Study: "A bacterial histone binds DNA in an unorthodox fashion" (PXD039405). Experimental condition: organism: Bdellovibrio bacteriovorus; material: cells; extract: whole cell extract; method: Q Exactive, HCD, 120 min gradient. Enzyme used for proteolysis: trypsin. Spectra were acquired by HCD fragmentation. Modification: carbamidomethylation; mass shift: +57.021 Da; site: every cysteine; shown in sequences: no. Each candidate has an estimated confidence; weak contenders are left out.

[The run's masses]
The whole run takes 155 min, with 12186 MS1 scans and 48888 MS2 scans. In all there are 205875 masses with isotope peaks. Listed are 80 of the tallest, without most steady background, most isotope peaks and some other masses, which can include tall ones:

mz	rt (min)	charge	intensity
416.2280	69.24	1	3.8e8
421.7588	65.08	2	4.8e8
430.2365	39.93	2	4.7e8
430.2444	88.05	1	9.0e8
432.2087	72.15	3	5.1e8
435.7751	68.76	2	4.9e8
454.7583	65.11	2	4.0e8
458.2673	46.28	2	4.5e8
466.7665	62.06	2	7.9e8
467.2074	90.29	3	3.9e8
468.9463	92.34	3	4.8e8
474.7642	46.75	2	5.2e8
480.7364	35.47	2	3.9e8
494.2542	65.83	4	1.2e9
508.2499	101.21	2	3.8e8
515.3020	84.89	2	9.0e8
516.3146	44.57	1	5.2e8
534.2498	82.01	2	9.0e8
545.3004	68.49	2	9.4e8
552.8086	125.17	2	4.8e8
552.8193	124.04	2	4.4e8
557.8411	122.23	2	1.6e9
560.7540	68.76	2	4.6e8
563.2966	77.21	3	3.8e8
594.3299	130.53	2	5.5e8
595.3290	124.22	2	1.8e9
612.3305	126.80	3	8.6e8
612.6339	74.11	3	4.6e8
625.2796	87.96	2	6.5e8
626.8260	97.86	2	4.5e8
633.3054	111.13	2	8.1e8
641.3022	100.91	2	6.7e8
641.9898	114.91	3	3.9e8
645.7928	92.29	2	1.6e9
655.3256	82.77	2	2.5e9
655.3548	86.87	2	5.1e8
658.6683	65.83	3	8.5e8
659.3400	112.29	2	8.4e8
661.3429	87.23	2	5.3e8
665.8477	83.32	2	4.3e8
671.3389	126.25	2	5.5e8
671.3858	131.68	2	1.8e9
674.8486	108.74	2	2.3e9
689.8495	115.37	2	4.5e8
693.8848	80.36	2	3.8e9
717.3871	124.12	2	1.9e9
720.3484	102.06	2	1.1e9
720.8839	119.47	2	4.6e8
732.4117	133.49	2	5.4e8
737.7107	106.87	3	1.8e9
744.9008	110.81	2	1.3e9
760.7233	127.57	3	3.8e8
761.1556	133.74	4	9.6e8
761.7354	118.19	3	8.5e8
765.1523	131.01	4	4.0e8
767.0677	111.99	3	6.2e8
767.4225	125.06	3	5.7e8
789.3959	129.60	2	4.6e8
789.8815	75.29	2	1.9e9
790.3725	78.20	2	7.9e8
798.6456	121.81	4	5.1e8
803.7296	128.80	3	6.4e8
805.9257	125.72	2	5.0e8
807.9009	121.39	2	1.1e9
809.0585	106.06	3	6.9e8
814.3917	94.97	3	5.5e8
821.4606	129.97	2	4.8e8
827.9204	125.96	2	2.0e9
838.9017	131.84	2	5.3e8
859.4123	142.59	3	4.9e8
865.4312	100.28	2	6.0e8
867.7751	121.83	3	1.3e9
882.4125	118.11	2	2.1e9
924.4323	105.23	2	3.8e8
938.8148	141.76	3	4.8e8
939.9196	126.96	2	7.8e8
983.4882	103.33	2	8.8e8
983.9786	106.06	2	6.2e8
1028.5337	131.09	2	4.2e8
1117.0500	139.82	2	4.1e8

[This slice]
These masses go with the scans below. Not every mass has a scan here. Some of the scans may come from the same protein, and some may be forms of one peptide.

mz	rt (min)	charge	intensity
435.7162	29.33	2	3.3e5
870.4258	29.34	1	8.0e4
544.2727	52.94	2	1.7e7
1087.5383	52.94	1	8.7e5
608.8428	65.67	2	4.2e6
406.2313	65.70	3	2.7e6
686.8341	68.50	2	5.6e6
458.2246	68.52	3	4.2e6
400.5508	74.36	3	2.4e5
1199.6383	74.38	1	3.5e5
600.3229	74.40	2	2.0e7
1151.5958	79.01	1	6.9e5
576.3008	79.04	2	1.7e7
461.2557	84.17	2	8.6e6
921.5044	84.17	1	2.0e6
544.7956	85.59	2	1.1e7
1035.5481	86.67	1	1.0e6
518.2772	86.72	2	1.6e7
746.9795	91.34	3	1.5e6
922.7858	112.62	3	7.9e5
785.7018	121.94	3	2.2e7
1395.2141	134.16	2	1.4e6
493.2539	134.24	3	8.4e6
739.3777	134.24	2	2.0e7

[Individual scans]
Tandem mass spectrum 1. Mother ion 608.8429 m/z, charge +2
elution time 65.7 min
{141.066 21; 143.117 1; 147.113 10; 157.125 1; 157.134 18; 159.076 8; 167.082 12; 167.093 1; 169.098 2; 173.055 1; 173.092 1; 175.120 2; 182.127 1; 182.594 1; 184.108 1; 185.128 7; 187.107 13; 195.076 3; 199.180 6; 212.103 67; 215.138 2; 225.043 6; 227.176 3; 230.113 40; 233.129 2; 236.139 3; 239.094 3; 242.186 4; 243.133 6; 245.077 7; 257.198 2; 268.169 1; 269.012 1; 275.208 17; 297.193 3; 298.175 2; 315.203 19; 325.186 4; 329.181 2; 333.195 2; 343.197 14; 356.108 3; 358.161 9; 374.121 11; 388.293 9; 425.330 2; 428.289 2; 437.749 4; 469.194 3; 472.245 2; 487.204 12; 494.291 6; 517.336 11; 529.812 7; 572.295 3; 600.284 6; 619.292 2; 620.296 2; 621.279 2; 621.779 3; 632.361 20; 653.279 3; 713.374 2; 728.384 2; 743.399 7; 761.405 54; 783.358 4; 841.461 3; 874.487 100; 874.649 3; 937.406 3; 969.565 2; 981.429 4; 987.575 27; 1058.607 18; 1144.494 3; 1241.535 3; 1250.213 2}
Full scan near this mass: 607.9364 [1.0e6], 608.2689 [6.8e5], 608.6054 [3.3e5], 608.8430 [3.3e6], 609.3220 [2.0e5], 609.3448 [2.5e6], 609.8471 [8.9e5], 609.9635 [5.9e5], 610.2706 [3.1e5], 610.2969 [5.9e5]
Rank 1: GTAILEDELKK
Confidence: near certain
Protein: Alanine--tRNA ligase (alaS, P61698)
Peak labels: 147.113: y1 | 275.208: y2 | 388.293: y3 | 517.336: y4 | 632.361: y5 | 761.405: y6 | 874.487: y7 | 437.749: y7^2 | 987.575: y8 | 494.291: y8^2 | 1058.607: y9 | 529.812: y9^2 | 159.076: b2 | 230.113: b3 | 343.197: b4 | 257.198: y2-18 | 743.399: y6-18 | 969.565: y8-18 | 141.066: b2-18 | 212.103: b3-18 | 325.186: b4-18 | 315.203: a4 | 157.134: internal AI-28 | 173.092: internal TA | 185.128: internal AI | 199.180: internal IL-28 | 215.138: internal LE-28 | 227.176: internal IL | 242.186: internal LK | 243.133: internal LE | 245.077: internal ED | 356.108: internal EDE-18 | 358.161: internal LED | 374.121: internal EDE | 487.204: internal LEDE

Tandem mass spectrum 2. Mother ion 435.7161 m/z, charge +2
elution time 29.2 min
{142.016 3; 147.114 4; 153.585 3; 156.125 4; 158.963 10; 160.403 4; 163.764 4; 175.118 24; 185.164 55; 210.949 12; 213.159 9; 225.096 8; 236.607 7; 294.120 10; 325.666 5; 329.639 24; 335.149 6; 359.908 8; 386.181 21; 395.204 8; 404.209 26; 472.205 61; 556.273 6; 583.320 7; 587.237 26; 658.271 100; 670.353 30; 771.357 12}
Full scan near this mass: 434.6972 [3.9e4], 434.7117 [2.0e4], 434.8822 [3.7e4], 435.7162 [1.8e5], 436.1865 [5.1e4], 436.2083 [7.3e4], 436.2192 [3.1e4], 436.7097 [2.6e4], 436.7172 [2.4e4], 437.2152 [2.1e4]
Rank 1: VLADHCR
Confidence: near certain
Protein: Alanine--tRNA ligase (alaS, P61698)
Peak labels: 175.118: y1 | 335.149: y2 | 472.205: y3 | 587.237: y4 | 294.120: y4^2 | 658.271: y5 | 329.639: y5^2 | 771.357: y6 | 386.181: y6^2 | 213.159: b2 | 185.164: a2

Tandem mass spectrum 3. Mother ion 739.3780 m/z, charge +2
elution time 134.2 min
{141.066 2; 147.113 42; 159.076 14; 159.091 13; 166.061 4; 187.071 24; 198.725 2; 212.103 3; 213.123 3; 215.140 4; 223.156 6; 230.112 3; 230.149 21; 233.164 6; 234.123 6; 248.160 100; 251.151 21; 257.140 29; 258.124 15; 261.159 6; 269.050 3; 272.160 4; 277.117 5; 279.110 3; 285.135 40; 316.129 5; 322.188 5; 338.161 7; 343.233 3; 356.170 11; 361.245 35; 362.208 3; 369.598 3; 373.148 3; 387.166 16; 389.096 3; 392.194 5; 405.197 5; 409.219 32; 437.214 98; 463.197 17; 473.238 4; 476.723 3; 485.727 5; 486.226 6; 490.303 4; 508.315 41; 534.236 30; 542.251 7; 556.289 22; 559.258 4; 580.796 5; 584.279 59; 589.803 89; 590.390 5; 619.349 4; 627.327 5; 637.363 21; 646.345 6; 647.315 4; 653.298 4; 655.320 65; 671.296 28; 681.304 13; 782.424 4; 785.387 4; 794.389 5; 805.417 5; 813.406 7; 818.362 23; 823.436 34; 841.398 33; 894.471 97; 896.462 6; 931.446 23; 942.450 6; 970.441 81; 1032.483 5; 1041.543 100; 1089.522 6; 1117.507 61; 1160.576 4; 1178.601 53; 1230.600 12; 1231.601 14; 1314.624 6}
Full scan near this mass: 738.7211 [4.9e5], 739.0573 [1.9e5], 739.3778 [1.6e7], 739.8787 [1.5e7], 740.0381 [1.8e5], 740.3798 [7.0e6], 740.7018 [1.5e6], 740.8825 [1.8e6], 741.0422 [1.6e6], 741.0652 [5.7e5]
Rank 1: DAIHFAWEFLTK
Confidence: near certain
Protein: Alanine--tRNA ligase (alaS, P61698)
Peak labels: 147.113: y1 | 248.160: y2 | 361.245: y3 | 508.315: y4 | 823.436: y6 | 894.471: y7 | 1041.543: y8 | 1178.601: y9 | 589.803: y9^2 | 646.345: y10^2 | 187.071: b2 | 437.214: b4 | 584.279: b5 | 655.320: b6 | 841.398: b7 | 970.441: b8 | 485.727: b8^2 | 1117.507: b9 | 559.258: b9^2 | 1230.600: b10 | 230.149: y2-18 | 343.233: y3-18 | 490.303: y4-18 | 619.349: y5-18 | 805.417: y6-18 | 580.796: y9-18^2 | 476.723: b8-18^2 | 159.076: a2 | 272.160: a3 | 409.219: a4 | 556.289: a5 | 627.327: a6 | 813.406: a7 | 942.450: a8 | 1089.522: a9 | 215.140: internal LT | 223.156: internal IH-28 | 233.164: internal FL-28 | 251.151: internal IH | 257.140: internal HF-28 | 258.124: internal AW | 261.159: internal FL | 277.117: internal EF | 285.135: internal HF | 316.129: internal WE | 322.188: internal AIH | 356.170: internal HFA | 362.208: internal FLT | 387.166: internal AWE | 463.197: internal WEF | 534.236: internal FAWE | 542.251: internal HFAW | 159.091: immonium W | 486.226: b8^2 M+1 | 1231.601: b10 M+1

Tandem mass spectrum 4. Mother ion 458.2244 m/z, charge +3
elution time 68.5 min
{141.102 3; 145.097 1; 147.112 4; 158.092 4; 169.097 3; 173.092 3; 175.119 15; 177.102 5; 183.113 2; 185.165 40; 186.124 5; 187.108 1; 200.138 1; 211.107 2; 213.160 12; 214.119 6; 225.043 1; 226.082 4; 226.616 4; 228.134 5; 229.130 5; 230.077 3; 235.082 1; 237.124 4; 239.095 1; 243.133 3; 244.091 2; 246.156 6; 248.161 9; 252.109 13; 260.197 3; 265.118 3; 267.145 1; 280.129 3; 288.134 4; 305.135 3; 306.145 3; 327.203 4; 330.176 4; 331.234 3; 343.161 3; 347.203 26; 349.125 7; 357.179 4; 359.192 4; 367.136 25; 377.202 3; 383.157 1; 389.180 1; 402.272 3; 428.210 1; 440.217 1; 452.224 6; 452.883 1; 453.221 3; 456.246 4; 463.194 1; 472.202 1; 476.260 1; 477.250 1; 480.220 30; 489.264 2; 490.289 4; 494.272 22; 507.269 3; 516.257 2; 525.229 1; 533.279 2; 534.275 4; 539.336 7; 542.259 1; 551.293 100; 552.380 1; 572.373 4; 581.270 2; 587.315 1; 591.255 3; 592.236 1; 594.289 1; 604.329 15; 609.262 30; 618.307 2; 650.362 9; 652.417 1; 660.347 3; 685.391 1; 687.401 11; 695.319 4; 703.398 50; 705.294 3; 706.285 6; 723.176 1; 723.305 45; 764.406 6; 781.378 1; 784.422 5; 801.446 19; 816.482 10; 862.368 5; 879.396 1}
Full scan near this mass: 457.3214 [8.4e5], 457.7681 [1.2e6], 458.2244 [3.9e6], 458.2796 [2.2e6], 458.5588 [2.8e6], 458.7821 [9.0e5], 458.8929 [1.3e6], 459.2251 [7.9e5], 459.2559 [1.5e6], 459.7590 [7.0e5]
Rank 1: HNDLENVGFTAR
Confidence: near certain
Protein: Alanine--tRNA ligase (alaS, P61698)
Peak labels: 175.119: y1 | 246.156: y2 | 347.203: y3 | 494.272: y4 | 551.293: y5 | 650.362: y6 | 764.406: y7 | 618.307: y11^2 | 252.109: b2 | 367.136: b3 | 480.220: b4 | 609.262: b5 | 305.135: b5^2 | 723.305: b6 | 879.396: b8 | 158.092: y1-17 | 229.130: y2-17 | 330.176: y3-17 | 476.260: y4-18 | 477.250: y4-17 | 533.279: y5-18 | 267.145: y5-18^2 | 235.082: b2-17 | 349.125: b3-18 | 463.194: b4-17 | 591.255: b5-18 | 592.236: b5-17 | 705.294: b6-18 | 706.285: b6-17 | 862.368: b8-17 | 581.270: a5 | 452.224: precursor-18^3 | 145.097: internal TA-28 | 173.092: internal TA | 186.124: internal NV-28 | 214.119: internal NV | 226.082: internal EN-18 | 230.077: internal ND | 243.133: internal LE | 244.091: internal EN | 288.134: internal GFT-18 | 306.145: internal GFT | 357.179: internal LEN | 456.246: internal LENV | 472.202: internal NDLE
Looks chimeric with: INDGLAAIK, charge 2, m/z 457.77; its peaks: 147.112: y1 | 228.134: b2 | 260.197: y2 | 331.234: y3 | 343.161: b3 | 402.272: y4 | 572.373: y6 | 687.401: y7 | 801.446: y8

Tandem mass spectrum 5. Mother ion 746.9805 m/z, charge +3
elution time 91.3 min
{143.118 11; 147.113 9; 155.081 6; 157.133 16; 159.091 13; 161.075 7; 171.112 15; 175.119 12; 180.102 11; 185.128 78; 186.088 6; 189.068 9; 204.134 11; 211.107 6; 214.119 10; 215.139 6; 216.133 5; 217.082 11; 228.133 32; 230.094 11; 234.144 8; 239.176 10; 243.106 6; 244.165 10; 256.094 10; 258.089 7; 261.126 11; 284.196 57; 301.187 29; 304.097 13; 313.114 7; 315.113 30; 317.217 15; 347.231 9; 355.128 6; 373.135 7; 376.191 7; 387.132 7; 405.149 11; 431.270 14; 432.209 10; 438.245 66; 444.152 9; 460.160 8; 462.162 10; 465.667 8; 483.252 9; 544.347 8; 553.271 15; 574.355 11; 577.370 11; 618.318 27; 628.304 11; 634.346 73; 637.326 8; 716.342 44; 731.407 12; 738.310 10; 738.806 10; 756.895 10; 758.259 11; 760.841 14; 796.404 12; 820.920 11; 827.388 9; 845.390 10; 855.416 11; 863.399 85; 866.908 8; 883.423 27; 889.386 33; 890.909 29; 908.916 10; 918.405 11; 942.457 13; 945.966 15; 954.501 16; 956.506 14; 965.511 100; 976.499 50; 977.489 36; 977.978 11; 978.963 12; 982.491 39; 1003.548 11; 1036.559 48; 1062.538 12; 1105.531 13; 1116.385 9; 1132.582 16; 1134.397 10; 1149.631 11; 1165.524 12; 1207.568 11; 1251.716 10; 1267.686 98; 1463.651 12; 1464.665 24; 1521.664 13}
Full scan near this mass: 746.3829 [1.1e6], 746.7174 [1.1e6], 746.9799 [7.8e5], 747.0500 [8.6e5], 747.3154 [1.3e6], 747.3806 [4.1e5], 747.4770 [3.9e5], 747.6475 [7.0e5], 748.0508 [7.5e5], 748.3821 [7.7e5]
Rank 1: MGDTGPCGPCTEIFYDHGPK
Confidence: near certain
Protein: Alanine--tRNA ligase (alaS, P61698)
Peak labels: 147.113: y1 | 244.165: y2 | 301.187: y3 | 438.245: y4 | 553.271: y5 | 716.342: y6 | 863.399: y7 | 432.209: y7^2 | 976.499: y8 | 1105.531: y9 | 1463.651: y12 | 760.841: y13^2 | 889.386: y15^2 | 189.068: b2 | 304.097: b3 | 405.149: b4 | 462.162: b5 | 1134.397: b11 | 845.390: y7-18 | 387.132: b4-18 | 444.152: b5-18 | 758.259: b8-18 | 1116.385: b11-18 | 161.075: a2 | 315.113: internal GPC
Looks chimeric with: IAVAGGQENM[+15.9949]TLAPHLLENSR, charge 3, m/z 746.38; its peaks: 175.119: y1 | 185.128: b2 | 284.196: b3 | 376.191: y3 | 618.318: y5 | 731.407: y6 | 965.511: y8 | 1149.631: y10

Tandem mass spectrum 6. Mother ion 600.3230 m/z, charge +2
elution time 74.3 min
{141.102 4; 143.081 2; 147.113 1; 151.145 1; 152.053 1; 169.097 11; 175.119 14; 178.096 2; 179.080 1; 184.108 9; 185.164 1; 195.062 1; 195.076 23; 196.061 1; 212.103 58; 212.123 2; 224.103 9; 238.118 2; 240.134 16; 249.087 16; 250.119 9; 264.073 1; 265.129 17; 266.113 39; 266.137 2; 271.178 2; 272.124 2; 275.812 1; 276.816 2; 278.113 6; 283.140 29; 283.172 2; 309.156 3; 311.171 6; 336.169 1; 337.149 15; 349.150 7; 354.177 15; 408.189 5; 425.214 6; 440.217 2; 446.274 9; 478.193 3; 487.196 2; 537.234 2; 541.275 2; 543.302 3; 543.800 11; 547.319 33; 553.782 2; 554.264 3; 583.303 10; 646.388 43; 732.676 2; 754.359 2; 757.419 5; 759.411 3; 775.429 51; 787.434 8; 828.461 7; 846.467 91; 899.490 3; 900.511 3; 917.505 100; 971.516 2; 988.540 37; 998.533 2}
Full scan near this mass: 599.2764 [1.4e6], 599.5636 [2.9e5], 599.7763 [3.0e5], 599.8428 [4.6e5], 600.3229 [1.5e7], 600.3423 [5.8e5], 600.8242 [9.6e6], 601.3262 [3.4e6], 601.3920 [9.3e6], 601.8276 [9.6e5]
Rank 1: NPAAAEVTSALR
Confidence: near certain
Protein: Alanine--tRNA ligase (alaS, P61698)
Peak labels: 175.119: y1 | 446.274: y4 | 547.319: y5 | 646.388: y6 | 775.429: y7 | 846.467: y8 | 917.505: y9 | 988.540: y10 | 543.302: y11^2 | 212.103: b2 | 283.140: b3 | 354.177: b4 | 425.214: b5 | 271.178: y2-17 | 757.419: y7-18 | 828.461: y8-18 | 899.490: y9-18 | 971.516: y10-17 | 195.076: b2-17 | 265.129: b3-18 | 266.113: b3-17 | 336.169: b4-18 | 337.149: b4-17 | 408.189: b5-17 | 537.234: b6-17 | 184.108: a2 | 141.102: internal PA-28 | 143.081: internal AA | 169.097: internal PA | 240.134: internal PAA | 272.124: internal AAE | 311.171: internal PAAA | 440.217: internal PAAAE

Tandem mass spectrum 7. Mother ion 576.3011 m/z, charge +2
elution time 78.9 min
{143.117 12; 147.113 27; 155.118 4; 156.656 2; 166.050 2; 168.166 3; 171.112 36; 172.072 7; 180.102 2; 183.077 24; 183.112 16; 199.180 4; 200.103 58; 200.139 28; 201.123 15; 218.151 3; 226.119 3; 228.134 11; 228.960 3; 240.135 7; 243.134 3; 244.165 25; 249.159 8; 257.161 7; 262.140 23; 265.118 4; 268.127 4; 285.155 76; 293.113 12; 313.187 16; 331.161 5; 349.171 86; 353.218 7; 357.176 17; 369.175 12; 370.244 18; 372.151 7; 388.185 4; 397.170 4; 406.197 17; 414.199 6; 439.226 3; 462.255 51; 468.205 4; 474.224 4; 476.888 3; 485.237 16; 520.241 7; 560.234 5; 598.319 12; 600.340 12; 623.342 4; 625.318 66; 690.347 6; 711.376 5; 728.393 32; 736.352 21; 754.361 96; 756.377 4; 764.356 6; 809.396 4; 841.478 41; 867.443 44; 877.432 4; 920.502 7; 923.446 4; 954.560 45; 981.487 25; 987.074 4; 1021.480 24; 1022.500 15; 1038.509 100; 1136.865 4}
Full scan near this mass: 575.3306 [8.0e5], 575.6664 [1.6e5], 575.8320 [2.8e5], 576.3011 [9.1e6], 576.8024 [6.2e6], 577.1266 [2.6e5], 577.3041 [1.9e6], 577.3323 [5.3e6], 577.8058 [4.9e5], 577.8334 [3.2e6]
Rank 1: IGNIEYISDK
Confidence: near certain
Protein: Alanine--tRNA ligase (alaS, P61698)
Peak labels: 147.113: y1 | 262.140: y2 | 349.171: y3 | 462.255: y4 | 625.318: y5 | 754.361: y6 | 867.443: y7 | 981.487: y8 | 1038.509: y9 | 171.112: b2 | 285.155: b3 | 690.347: b6 | 331.161: y3-18 | 736.352: y6-18 | 1021.480: y9-17 | 268.127: b3-17 | 143.117: a2 | 257.161: a3 | 172.072: internal GN | 183.112: internal IS-18 | 200.139: internal NI-28 | 201.123: internal IS | 228.134: internal NI | 243.134: internal IE | 265.118: internal EY-28 | 293.113: internal EY | 357.176: internal NIE | 388.185: internal IEY-18 | 406.197: internal IEY | 414.199: internal GNIE | 520.241: internal NIEY

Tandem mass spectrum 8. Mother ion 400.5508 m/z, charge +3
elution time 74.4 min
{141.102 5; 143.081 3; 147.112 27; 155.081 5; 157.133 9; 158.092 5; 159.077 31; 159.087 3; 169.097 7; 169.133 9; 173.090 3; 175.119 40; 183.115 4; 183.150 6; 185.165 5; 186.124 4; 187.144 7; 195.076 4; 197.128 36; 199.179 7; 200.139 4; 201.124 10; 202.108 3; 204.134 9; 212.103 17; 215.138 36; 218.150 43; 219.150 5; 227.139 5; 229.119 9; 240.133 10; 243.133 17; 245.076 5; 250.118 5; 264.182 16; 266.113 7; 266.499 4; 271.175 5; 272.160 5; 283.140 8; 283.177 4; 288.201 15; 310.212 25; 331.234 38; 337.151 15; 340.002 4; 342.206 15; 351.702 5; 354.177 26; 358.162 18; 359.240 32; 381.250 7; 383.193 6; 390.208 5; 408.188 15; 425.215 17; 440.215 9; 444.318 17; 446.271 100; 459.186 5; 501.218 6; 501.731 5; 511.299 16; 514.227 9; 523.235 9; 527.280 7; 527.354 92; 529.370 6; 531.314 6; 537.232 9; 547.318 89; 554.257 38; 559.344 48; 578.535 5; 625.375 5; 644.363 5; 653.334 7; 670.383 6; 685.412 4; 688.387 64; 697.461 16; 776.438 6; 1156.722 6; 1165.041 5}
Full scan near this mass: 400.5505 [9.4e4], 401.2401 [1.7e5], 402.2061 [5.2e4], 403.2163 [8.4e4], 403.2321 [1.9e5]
Same neutral mass as scan 6, in a different charge state and at about the same time. The peaks in common include that scan's b2, b3, b4, b5, y1, y4 and y5.
Rank 1: NPAAAEVTSALR
Confidence: near certain
Protein: Alanine--tRNA ligase (alaS, P61698)
Peak labels: 175.119: y1 | 288.201: y2 | 359.240: y3 | 446.271: y4 | 547.318: y5 | 212.103: b2 | 283.140: b3 | 354.177: b4 | 425.215: b5 | 554.257: b6 | 158.092: y1-17 | 271.175: y2-17 | 195.076: b2-17 | 266.113: b3-17 | 337.151: b4-17 | 408.188: b5-17 | 537.232: b6-17 | 240.133: internal PAA | 272.160: internal SAL | 440.215: internal PAAAE
Looks chimeric with: LEDLLAK, charge 2, m/z 401.24; its peaks: 147.112: y1 | 218.150: y2 | 243.133: b2 | 331.234: y3 | 358.162: b3 | 444.318: y4 | 559.344: y5 | 688.387: y6

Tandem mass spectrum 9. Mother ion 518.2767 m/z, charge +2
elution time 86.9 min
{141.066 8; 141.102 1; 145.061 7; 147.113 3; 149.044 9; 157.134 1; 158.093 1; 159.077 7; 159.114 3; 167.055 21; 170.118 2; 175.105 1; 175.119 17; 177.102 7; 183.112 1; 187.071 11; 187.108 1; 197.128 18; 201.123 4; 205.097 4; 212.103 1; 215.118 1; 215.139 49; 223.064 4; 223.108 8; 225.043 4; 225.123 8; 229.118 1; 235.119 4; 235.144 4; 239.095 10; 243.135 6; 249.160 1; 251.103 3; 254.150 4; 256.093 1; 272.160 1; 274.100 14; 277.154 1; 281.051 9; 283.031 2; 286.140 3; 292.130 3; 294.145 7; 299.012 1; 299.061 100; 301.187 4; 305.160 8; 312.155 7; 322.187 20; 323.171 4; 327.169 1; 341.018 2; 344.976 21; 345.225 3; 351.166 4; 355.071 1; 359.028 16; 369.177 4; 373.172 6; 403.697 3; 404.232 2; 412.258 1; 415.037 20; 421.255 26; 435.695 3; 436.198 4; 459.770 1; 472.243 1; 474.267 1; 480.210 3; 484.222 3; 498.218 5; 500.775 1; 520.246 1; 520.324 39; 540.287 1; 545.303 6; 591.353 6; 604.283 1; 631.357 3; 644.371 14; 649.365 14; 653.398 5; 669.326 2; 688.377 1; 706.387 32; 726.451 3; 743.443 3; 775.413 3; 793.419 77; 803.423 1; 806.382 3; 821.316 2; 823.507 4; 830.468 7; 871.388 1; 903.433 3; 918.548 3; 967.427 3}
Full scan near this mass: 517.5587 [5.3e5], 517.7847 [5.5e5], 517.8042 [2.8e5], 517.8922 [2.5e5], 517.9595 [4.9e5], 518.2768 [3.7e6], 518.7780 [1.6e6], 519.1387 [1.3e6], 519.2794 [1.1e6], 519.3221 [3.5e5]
Rank 1: ELSGEVVFR
Confidence: near certain
Protein: Alanine--tRNA ligase (alaS, P61698)
Peak labels: 175.119: y1 | 322.187: y2 | 421.255: y3 | 520.324: y4 | 649.365: y5 | 706.387: y6 | 793.419: y7 | 243.135: b2 | 158.093: y1-17 | 305.160: y2-17 | 404.232: y3-17 | 631.357: y5-18 | 688.377: y6-18 | 775.413: y7-18 | 225.123: b2-18 | 312.155: b3-18 | 369.177: b4-18 | 498.218: b5-18 | 215.139: a2 | 145.061: internal SG | 159.077: internal GE-28 | 183.112: internal LS-18 | 187.071: internal GE | 201.123: internal LS | 229.118: internal EV | 286.140: internal GEV | 373.172: internal SGEV
Looks chimeric with: GFSVVAEAVR, charge 2, m/z 517.79; its peaks: 205.097: b2 | 292.130: b3 | 345.225: y3 | 474.267: y4 | 545.303: y5 | 644.371: y6 | 743.443: y7 | 830.468: y8

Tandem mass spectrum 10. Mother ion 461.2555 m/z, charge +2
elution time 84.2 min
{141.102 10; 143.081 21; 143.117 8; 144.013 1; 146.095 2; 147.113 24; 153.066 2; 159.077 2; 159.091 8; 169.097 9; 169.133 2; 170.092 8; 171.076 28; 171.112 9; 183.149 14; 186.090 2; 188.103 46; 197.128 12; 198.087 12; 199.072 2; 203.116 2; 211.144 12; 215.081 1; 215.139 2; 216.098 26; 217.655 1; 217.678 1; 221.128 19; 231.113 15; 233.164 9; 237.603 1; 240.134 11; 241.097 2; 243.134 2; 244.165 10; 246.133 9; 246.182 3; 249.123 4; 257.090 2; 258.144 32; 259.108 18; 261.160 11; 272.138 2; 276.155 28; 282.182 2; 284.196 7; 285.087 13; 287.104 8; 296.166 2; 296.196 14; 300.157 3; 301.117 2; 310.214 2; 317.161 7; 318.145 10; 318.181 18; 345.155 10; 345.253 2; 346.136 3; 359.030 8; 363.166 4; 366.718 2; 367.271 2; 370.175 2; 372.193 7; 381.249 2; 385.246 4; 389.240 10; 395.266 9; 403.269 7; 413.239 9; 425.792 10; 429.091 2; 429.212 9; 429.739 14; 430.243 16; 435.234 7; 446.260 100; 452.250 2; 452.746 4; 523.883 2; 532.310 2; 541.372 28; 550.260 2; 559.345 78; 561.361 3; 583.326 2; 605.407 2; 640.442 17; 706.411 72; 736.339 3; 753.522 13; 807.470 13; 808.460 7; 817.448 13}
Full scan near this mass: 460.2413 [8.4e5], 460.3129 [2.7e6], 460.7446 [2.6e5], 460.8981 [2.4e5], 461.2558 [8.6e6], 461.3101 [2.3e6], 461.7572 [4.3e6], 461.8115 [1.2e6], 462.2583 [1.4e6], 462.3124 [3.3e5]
Rank 1: NTFLGLEK
Confidence: near certain
Protein: Alanine--tRNA ligase (alaS, P61698)
Peak labels: 147.113: y1 | 276.155: y2 | 389.240: y3 | 446.260: y4 | 559.345: y5 | 706.411: y6 | 216.098: b2 | 363.166: b3 | 258.144: y2-18 | 198.087: b2-18 | 199.072: b2-17 | 345.155: b3-18 | 346.136: b3-17 | 188.103: a2 | 452.250: precursor-18^2 | 452.746: precursor-17^2 | 143.117: internal LG-28 | 171.112: internal LG | 215.139: internal LE-28 | 221.128: internal TF-28 | 231.113: internal TF-18 | 233.164: internal FL-28 | 243.134: internal LE | 249.123: internal TF | 261.160: internal FL | 284.196: internal LGL | 300.157: internal GLE | 318.181: internal FLG | 413.239: internal LGLE
Looks chimeric with: APIVPVVVK, charge 2, m/z 461.31; its peaks: 169.097: b2 | 246.182: y2 | 282.182: b3 | 381.249: b4 | 541.372: y5 | 640.442: y6 | 753.522: y7

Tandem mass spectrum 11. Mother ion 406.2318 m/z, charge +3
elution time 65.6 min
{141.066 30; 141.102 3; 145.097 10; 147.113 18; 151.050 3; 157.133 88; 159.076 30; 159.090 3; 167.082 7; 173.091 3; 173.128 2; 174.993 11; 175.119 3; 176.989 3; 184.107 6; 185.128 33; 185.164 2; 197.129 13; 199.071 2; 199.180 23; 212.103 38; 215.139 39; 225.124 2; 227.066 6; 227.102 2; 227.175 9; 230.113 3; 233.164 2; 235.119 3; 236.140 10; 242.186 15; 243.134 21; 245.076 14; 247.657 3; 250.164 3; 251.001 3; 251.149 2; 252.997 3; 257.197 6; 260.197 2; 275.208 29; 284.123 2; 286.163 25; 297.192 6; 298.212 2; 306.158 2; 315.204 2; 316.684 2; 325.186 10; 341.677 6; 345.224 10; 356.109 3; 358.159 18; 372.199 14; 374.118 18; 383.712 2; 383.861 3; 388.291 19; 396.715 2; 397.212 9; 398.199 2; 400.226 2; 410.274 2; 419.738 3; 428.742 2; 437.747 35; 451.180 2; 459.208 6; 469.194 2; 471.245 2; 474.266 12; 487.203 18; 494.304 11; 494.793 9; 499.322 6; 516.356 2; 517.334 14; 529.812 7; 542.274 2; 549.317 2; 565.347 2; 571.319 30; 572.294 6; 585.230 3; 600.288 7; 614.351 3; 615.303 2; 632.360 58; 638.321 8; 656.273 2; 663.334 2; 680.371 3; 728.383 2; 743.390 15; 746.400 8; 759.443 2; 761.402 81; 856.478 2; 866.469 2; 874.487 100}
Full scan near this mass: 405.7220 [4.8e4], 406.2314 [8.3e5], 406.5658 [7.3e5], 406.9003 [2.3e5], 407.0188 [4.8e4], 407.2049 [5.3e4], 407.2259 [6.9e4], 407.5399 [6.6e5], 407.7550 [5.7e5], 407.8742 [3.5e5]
Same neutral mass as scan 1, in a different charge state and at about the same time. Recurring here: scan 1's y2, y3, y4, y5, y6, y7, y7^2 and y9^2.
Rank 1: GTAILEDELKK
Confidence: near certain
Protein: Alanine--tRNA ligase (alaS, P61698)
Peak labels: 147.113: y1 | 275.208: y2 | 388.291: y3 | 517.334: y4 | 632.360: y5 | 316.684: y5^2 | 761.402: y6 | 874.487: y7 | 437.747: y7^2 | 529.812: y9^2 | 159.076: b2 | 230.113: b3 | 257.197: y2-18 | 499.322: y4-18 | 250.164: y4-18^2 | 614.351: y5-18 | 743.390: y6-18 | 372.199: y6-18^2 | 856.478: y7-18 | 428.742: y7-18^2 | 141.066: b2-18 | 212.103: b3-18 | 325.186: b4-18 | 400.226: precursor-18^3 | 145.097: internal TA-28 | 157.133: internal AI-28 | 173.091: internal TA | 185.128: internal AI | 199.180: internal IL-28 | 215.139: internal LE-28 | 225.124: internal LE-18 | 227.066: internal ED-18 | 227.175: internal IL | 242.186: internal LK | 243.134: internal LE | 245.076: internal ED | 298.212: internal AIL | 356.109: internal EDE-18 | 358.159: internal LED | 374.118: internal EDE | 471.245: internal ILED | 487.203: internal LEDE

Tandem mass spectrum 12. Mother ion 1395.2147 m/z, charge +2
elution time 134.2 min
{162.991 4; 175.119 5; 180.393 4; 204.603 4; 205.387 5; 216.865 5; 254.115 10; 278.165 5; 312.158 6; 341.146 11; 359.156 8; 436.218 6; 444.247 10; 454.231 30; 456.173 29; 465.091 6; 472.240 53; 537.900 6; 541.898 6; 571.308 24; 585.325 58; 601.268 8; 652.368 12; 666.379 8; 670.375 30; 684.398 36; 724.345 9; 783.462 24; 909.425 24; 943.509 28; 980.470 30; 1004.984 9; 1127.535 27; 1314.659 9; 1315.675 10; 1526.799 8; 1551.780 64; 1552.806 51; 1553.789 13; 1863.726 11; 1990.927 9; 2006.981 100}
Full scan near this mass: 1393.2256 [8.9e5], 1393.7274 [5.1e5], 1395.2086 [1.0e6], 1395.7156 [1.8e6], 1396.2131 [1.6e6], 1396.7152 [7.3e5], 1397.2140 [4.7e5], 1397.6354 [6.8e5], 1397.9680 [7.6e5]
Rank 1: VVPSSSLIPENDPTLLFANAGMNQFK
Confidence: very likely
Protein: Alanine--tRNA ligase (alaS, P61698)
Peak labels: 724.345: y6 | 909.425: y8 | 980.470: y9 | 1127.535: y10 | 1551.780: y14 | 2006.981: y18 | 670.375: b7 | 783.462: b8 | 652.368: b7-18 | 341.146: internal PEN | 359.156: internal PSSS | 454.231: internal IPEN | 456.173: internal PEND | 472.240: internal PSSSL | 585.325: internal PSSSLI

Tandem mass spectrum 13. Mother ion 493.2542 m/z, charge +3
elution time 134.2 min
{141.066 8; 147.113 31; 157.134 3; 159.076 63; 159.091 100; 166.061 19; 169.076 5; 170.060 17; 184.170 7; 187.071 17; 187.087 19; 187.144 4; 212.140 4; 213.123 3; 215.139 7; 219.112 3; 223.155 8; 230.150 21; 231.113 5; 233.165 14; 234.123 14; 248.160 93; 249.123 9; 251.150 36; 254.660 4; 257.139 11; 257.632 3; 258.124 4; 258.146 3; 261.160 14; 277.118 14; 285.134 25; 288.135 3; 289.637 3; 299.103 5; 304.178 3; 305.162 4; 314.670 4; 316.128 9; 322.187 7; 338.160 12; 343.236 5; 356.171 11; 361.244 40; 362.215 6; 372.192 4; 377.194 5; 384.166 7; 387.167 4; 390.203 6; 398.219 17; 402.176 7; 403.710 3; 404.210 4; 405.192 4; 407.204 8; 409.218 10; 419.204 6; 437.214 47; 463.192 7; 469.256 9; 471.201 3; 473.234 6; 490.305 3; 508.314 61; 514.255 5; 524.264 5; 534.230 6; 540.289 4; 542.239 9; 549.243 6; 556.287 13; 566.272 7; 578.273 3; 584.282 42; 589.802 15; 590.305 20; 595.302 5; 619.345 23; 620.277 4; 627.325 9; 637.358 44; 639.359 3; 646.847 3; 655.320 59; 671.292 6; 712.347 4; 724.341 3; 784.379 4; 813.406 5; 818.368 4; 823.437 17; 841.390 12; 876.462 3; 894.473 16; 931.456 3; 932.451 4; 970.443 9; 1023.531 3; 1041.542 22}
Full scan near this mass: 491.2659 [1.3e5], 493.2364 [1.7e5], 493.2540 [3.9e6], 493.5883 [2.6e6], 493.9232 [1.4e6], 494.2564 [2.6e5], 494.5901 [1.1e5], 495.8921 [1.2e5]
The same neutral mass as scan 3, in a different charge state and at about the same time. The peaks in common include scan 3's y1, y2, y3, y4, y6, y7, y8 and y9^2.
Rank 1: DAIHFAWEFLTK
Confidence: near certain
Protein: Alanine--tRNA ligase (alaS, P61698)
Peak labels: 147.113: y1 | 248.160: y2 | 361.244: y3 | 508.314: y4 | 254.660: y4^2 | 637.358: y5 | 823.437: y6 | 894.473: y7 | 1041.542: y8 | 589.802: y9^2 | 187.071: b2 | 437.214: b4 | 219.112: b4^2 | 584.282: b5 | 655.320: b6 | 970.443: b8 | 230.150: y2-18 | 343.236: y3-18 | 490.305: y4-18 | 619.345: y5-18 | 403.710: y6-17^2 | 876.462: y7-18 | 1023.531: y8-18 | 419.204: b4-18 | 566.272: b5-18 | 159.076: a2 | 409.218: a4 | 556.287: a5 | 627.325: a6 | 187.144: internal LT-28 | 215.139: internal LT | 223.155: internal IH-28 | 233.165: internal FL-28 | 249.123: internal EF-28 | 251.150: internal IH | 257.139: internal HF-28 | 258.124: internal AW | 261.160: internal FL | 277.118: internal EF | 285.134: internal HF | 288.135: internal WE-28 | 316.128: internal WE | 322.187: internal AIH | 356.171: internal HFA | 372.192: internal EFL-18 | 387.167: internal AWE | 390.203: internal EFL | 398.219: internal IHF | 405.192: internal FAW | 469.256: internal AIHF | 159.091: immonium W | 590.305: y9^2 M+1

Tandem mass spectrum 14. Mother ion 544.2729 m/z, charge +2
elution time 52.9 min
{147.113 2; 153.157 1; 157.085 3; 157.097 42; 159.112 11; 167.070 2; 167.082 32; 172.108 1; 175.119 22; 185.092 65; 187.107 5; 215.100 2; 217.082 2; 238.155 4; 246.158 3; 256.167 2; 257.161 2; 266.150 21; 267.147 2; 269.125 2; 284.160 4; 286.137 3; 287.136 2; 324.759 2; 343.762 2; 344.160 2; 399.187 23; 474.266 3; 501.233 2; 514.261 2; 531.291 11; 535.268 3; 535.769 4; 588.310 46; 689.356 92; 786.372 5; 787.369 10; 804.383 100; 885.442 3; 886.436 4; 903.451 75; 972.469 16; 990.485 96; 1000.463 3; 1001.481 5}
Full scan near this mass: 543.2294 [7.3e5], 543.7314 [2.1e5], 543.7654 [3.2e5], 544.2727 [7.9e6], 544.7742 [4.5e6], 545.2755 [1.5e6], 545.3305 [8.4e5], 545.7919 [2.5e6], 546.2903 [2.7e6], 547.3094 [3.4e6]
Rank 1: PSVDTGGGLER
Confidence: near certain
Protein: Alanine--tRNA ligase (alaS, P61698)
Peak labels: 175.119: y1 | 474.266: y4 | 531.291: y5 | 266.150: y5^2 | 588.310: y6 | 689.356: y7 | 804.383: y8 | 903.451: y9 | 990.485: y10 | 185.092: b2 | 284.160: b3 | 399.187: b4 | 287.136: y2-17 | 514.261: y5-17 | 786.372: y8-18 | 885.442: y9-18 | 972.469: y10-18 | 167.082: b2-18 | 157.097: a2 | 256.167: a3 | 535.268: precursor-18^2 | 159.112: internal SV-28 | 187.107: internal SV | 217.082: internal DT | 535.769: precursor-18^2 M+1

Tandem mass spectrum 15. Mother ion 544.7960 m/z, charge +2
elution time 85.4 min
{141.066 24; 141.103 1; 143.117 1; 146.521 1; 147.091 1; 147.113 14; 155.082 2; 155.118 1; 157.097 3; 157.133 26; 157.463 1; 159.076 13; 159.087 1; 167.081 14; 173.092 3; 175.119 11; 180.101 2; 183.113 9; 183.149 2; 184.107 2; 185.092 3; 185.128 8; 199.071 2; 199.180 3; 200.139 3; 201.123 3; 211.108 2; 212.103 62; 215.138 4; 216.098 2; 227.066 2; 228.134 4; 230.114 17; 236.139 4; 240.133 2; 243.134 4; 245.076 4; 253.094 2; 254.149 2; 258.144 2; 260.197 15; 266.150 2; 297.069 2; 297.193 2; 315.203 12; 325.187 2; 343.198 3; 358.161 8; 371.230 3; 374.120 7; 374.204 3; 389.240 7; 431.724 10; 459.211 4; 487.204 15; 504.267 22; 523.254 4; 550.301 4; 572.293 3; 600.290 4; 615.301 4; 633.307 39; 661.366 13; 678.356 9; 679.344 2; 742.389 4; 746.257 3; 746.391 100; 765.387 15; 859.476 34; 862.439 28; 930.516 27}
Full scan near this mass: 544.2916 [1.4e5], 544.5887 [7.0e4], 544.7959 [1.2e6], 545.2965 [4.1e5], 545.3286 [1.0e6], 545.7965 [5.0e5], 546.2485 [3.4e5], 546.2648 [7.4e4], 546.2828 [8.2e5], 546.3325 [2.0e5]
Compared with scan 1, this peptide measures about 128.09 Da lighter. Shared peaks include scan 1's b2, b3, b4 and y1. Moved by the same mass: scan 1's y3 to 260.197 (y2 here), y4 to 389.240 (y3 here), y5 to 504.267 (y4 here), y6 to 633.307 (y5 here), y7 to 746.391 (y6 here).
Rank 1: GTAILEDELK
Confidence: near certain
Protein: Alanine--tRNA ligase (alaS, P61698)
Peak labels: 147.113: y1 | 260.197: y2 | 389.240: y3 | 504.267: y4 | 633.307: y5 | 746.391: y6 | 859.476: y7 | 930.516: y8 | 159.076: b2 | 230.114: b3 | 343.198: b4 | 371.230: y3-18 | 615.301: y5-18 | 141.066: b2-18 | 212.103: b3-18 | 325.187: b4-18 | 315.203: a4 | 155.082: internal TA-18 | 157.133: internal AI-28 | 173.092: internal TA | 185.128: internal AI | 215.138: internal LE-28 | 227.066: internal ED-18 | 243.134: internal LE | 245.076: internal ED | 358.161: internal LED | 374.120: internal EDE | 487.204: internal LEDE

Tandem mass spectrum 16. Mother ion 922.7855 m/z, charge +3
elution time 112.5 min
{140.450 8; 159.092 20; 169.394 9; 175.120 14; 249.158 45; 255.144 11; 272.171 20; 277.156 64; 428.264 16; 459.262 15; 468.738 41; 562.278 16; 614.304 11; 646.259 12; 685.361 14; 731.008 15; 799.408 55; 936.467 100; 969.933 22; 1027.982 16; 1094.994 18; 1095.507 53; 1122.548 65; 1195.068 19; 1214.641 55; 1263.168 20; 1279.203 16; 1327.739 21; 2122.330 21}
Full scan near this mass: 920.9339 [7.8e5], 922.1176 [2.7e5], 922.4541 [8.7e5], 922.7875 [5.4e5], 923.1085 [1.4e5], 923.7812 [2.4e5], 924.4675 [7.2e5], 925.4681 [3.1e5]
Rank 1: LYVTVHISDDEAADIWHNQEGVPR with an M+2 precursor
Confidence: very likely
Protein: Alanine--tRNA ligase (alaS, P61698)
Peak labels: 175.120: y1 | 272.171: y2 | 428.264: y4 | 685.361: y6 | 799.408: y7 | 936.467: y8 | 468.738: y8^2 | 1122.548: y9 | 969.933: y17^2 | 1094.994: y19^2 | 1195.068: y21^2 | 277.156: b2 | 255.144: y2-17 | 459.262: b4-18 | 1095.507: b19-18^2 | 249.158: a2 | 159.092: immonium W

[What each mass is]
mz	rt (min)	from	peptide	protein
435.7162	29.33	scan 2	VLADHCR	alaS
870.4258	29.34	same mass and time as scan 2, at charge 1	VLADHCR	alaS
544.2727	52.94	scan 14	PSVDTGGGLER	alaS
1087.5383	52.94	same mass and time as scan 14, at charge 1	PSVDTGGGLER	alaS
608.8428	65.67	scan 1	GTAILEDELKK	alaS
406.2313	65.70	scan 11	GTAILEDELKK	alaS
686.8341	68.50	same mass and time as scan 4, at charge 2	HNDLENVGFTAR	alaS
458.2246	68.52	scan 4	HNDLENVGFTAR	alaS
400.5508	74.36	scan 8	NPAAAEVTSALR	alaS
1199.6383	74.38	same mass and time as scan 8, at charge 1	NPAAAEVTSALR	alaS
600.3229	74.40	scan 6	NPAAAEVTSALR	alaS
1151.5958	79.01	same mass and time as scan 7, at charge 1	IGNIEYISDK	alaS
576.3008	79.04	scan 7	IGNIEYISDK	alaS
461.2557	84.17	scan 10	NTFLGLEK	alaS
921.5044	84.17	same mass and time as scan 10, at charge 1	NTFLGLEK	alaS
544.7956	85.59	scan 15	GTAILEDELK	alaS
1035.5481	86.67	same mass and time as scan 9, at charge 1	ELSGEVVFR	alaS
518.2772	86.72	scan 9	ELSGEVVFR	alaS
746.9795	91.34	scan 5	MGDTGPCGPCTEIFYDHGPK	alaS
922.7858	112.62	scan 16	LYVTVHISDDEAADIWHNQEGVPR with an M+2 precursor	alaS
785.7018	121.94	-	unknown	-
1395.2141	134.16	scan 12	VVPSSSLIPENDPTLLFANAGMNQFK	alaS
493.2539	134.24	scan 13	DAIHFAWEFLTK	alaS
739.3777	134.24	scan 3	DAIHFAWEFLTK	alaS

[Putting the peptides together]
- Scans 1, 2, 3, 4, 5, 6, 7, 8, 9, 10, 11, 12, 13, 14, 15 and 16: 13 peptides of Alanine--tRNA ligase (alaS, P61698). These scans cover residues 21-54, 73-84, 104-115, 124-147, 161-180, 223-233, 260-269, 275-293, 378-388 and 396-404 of its 907 residues.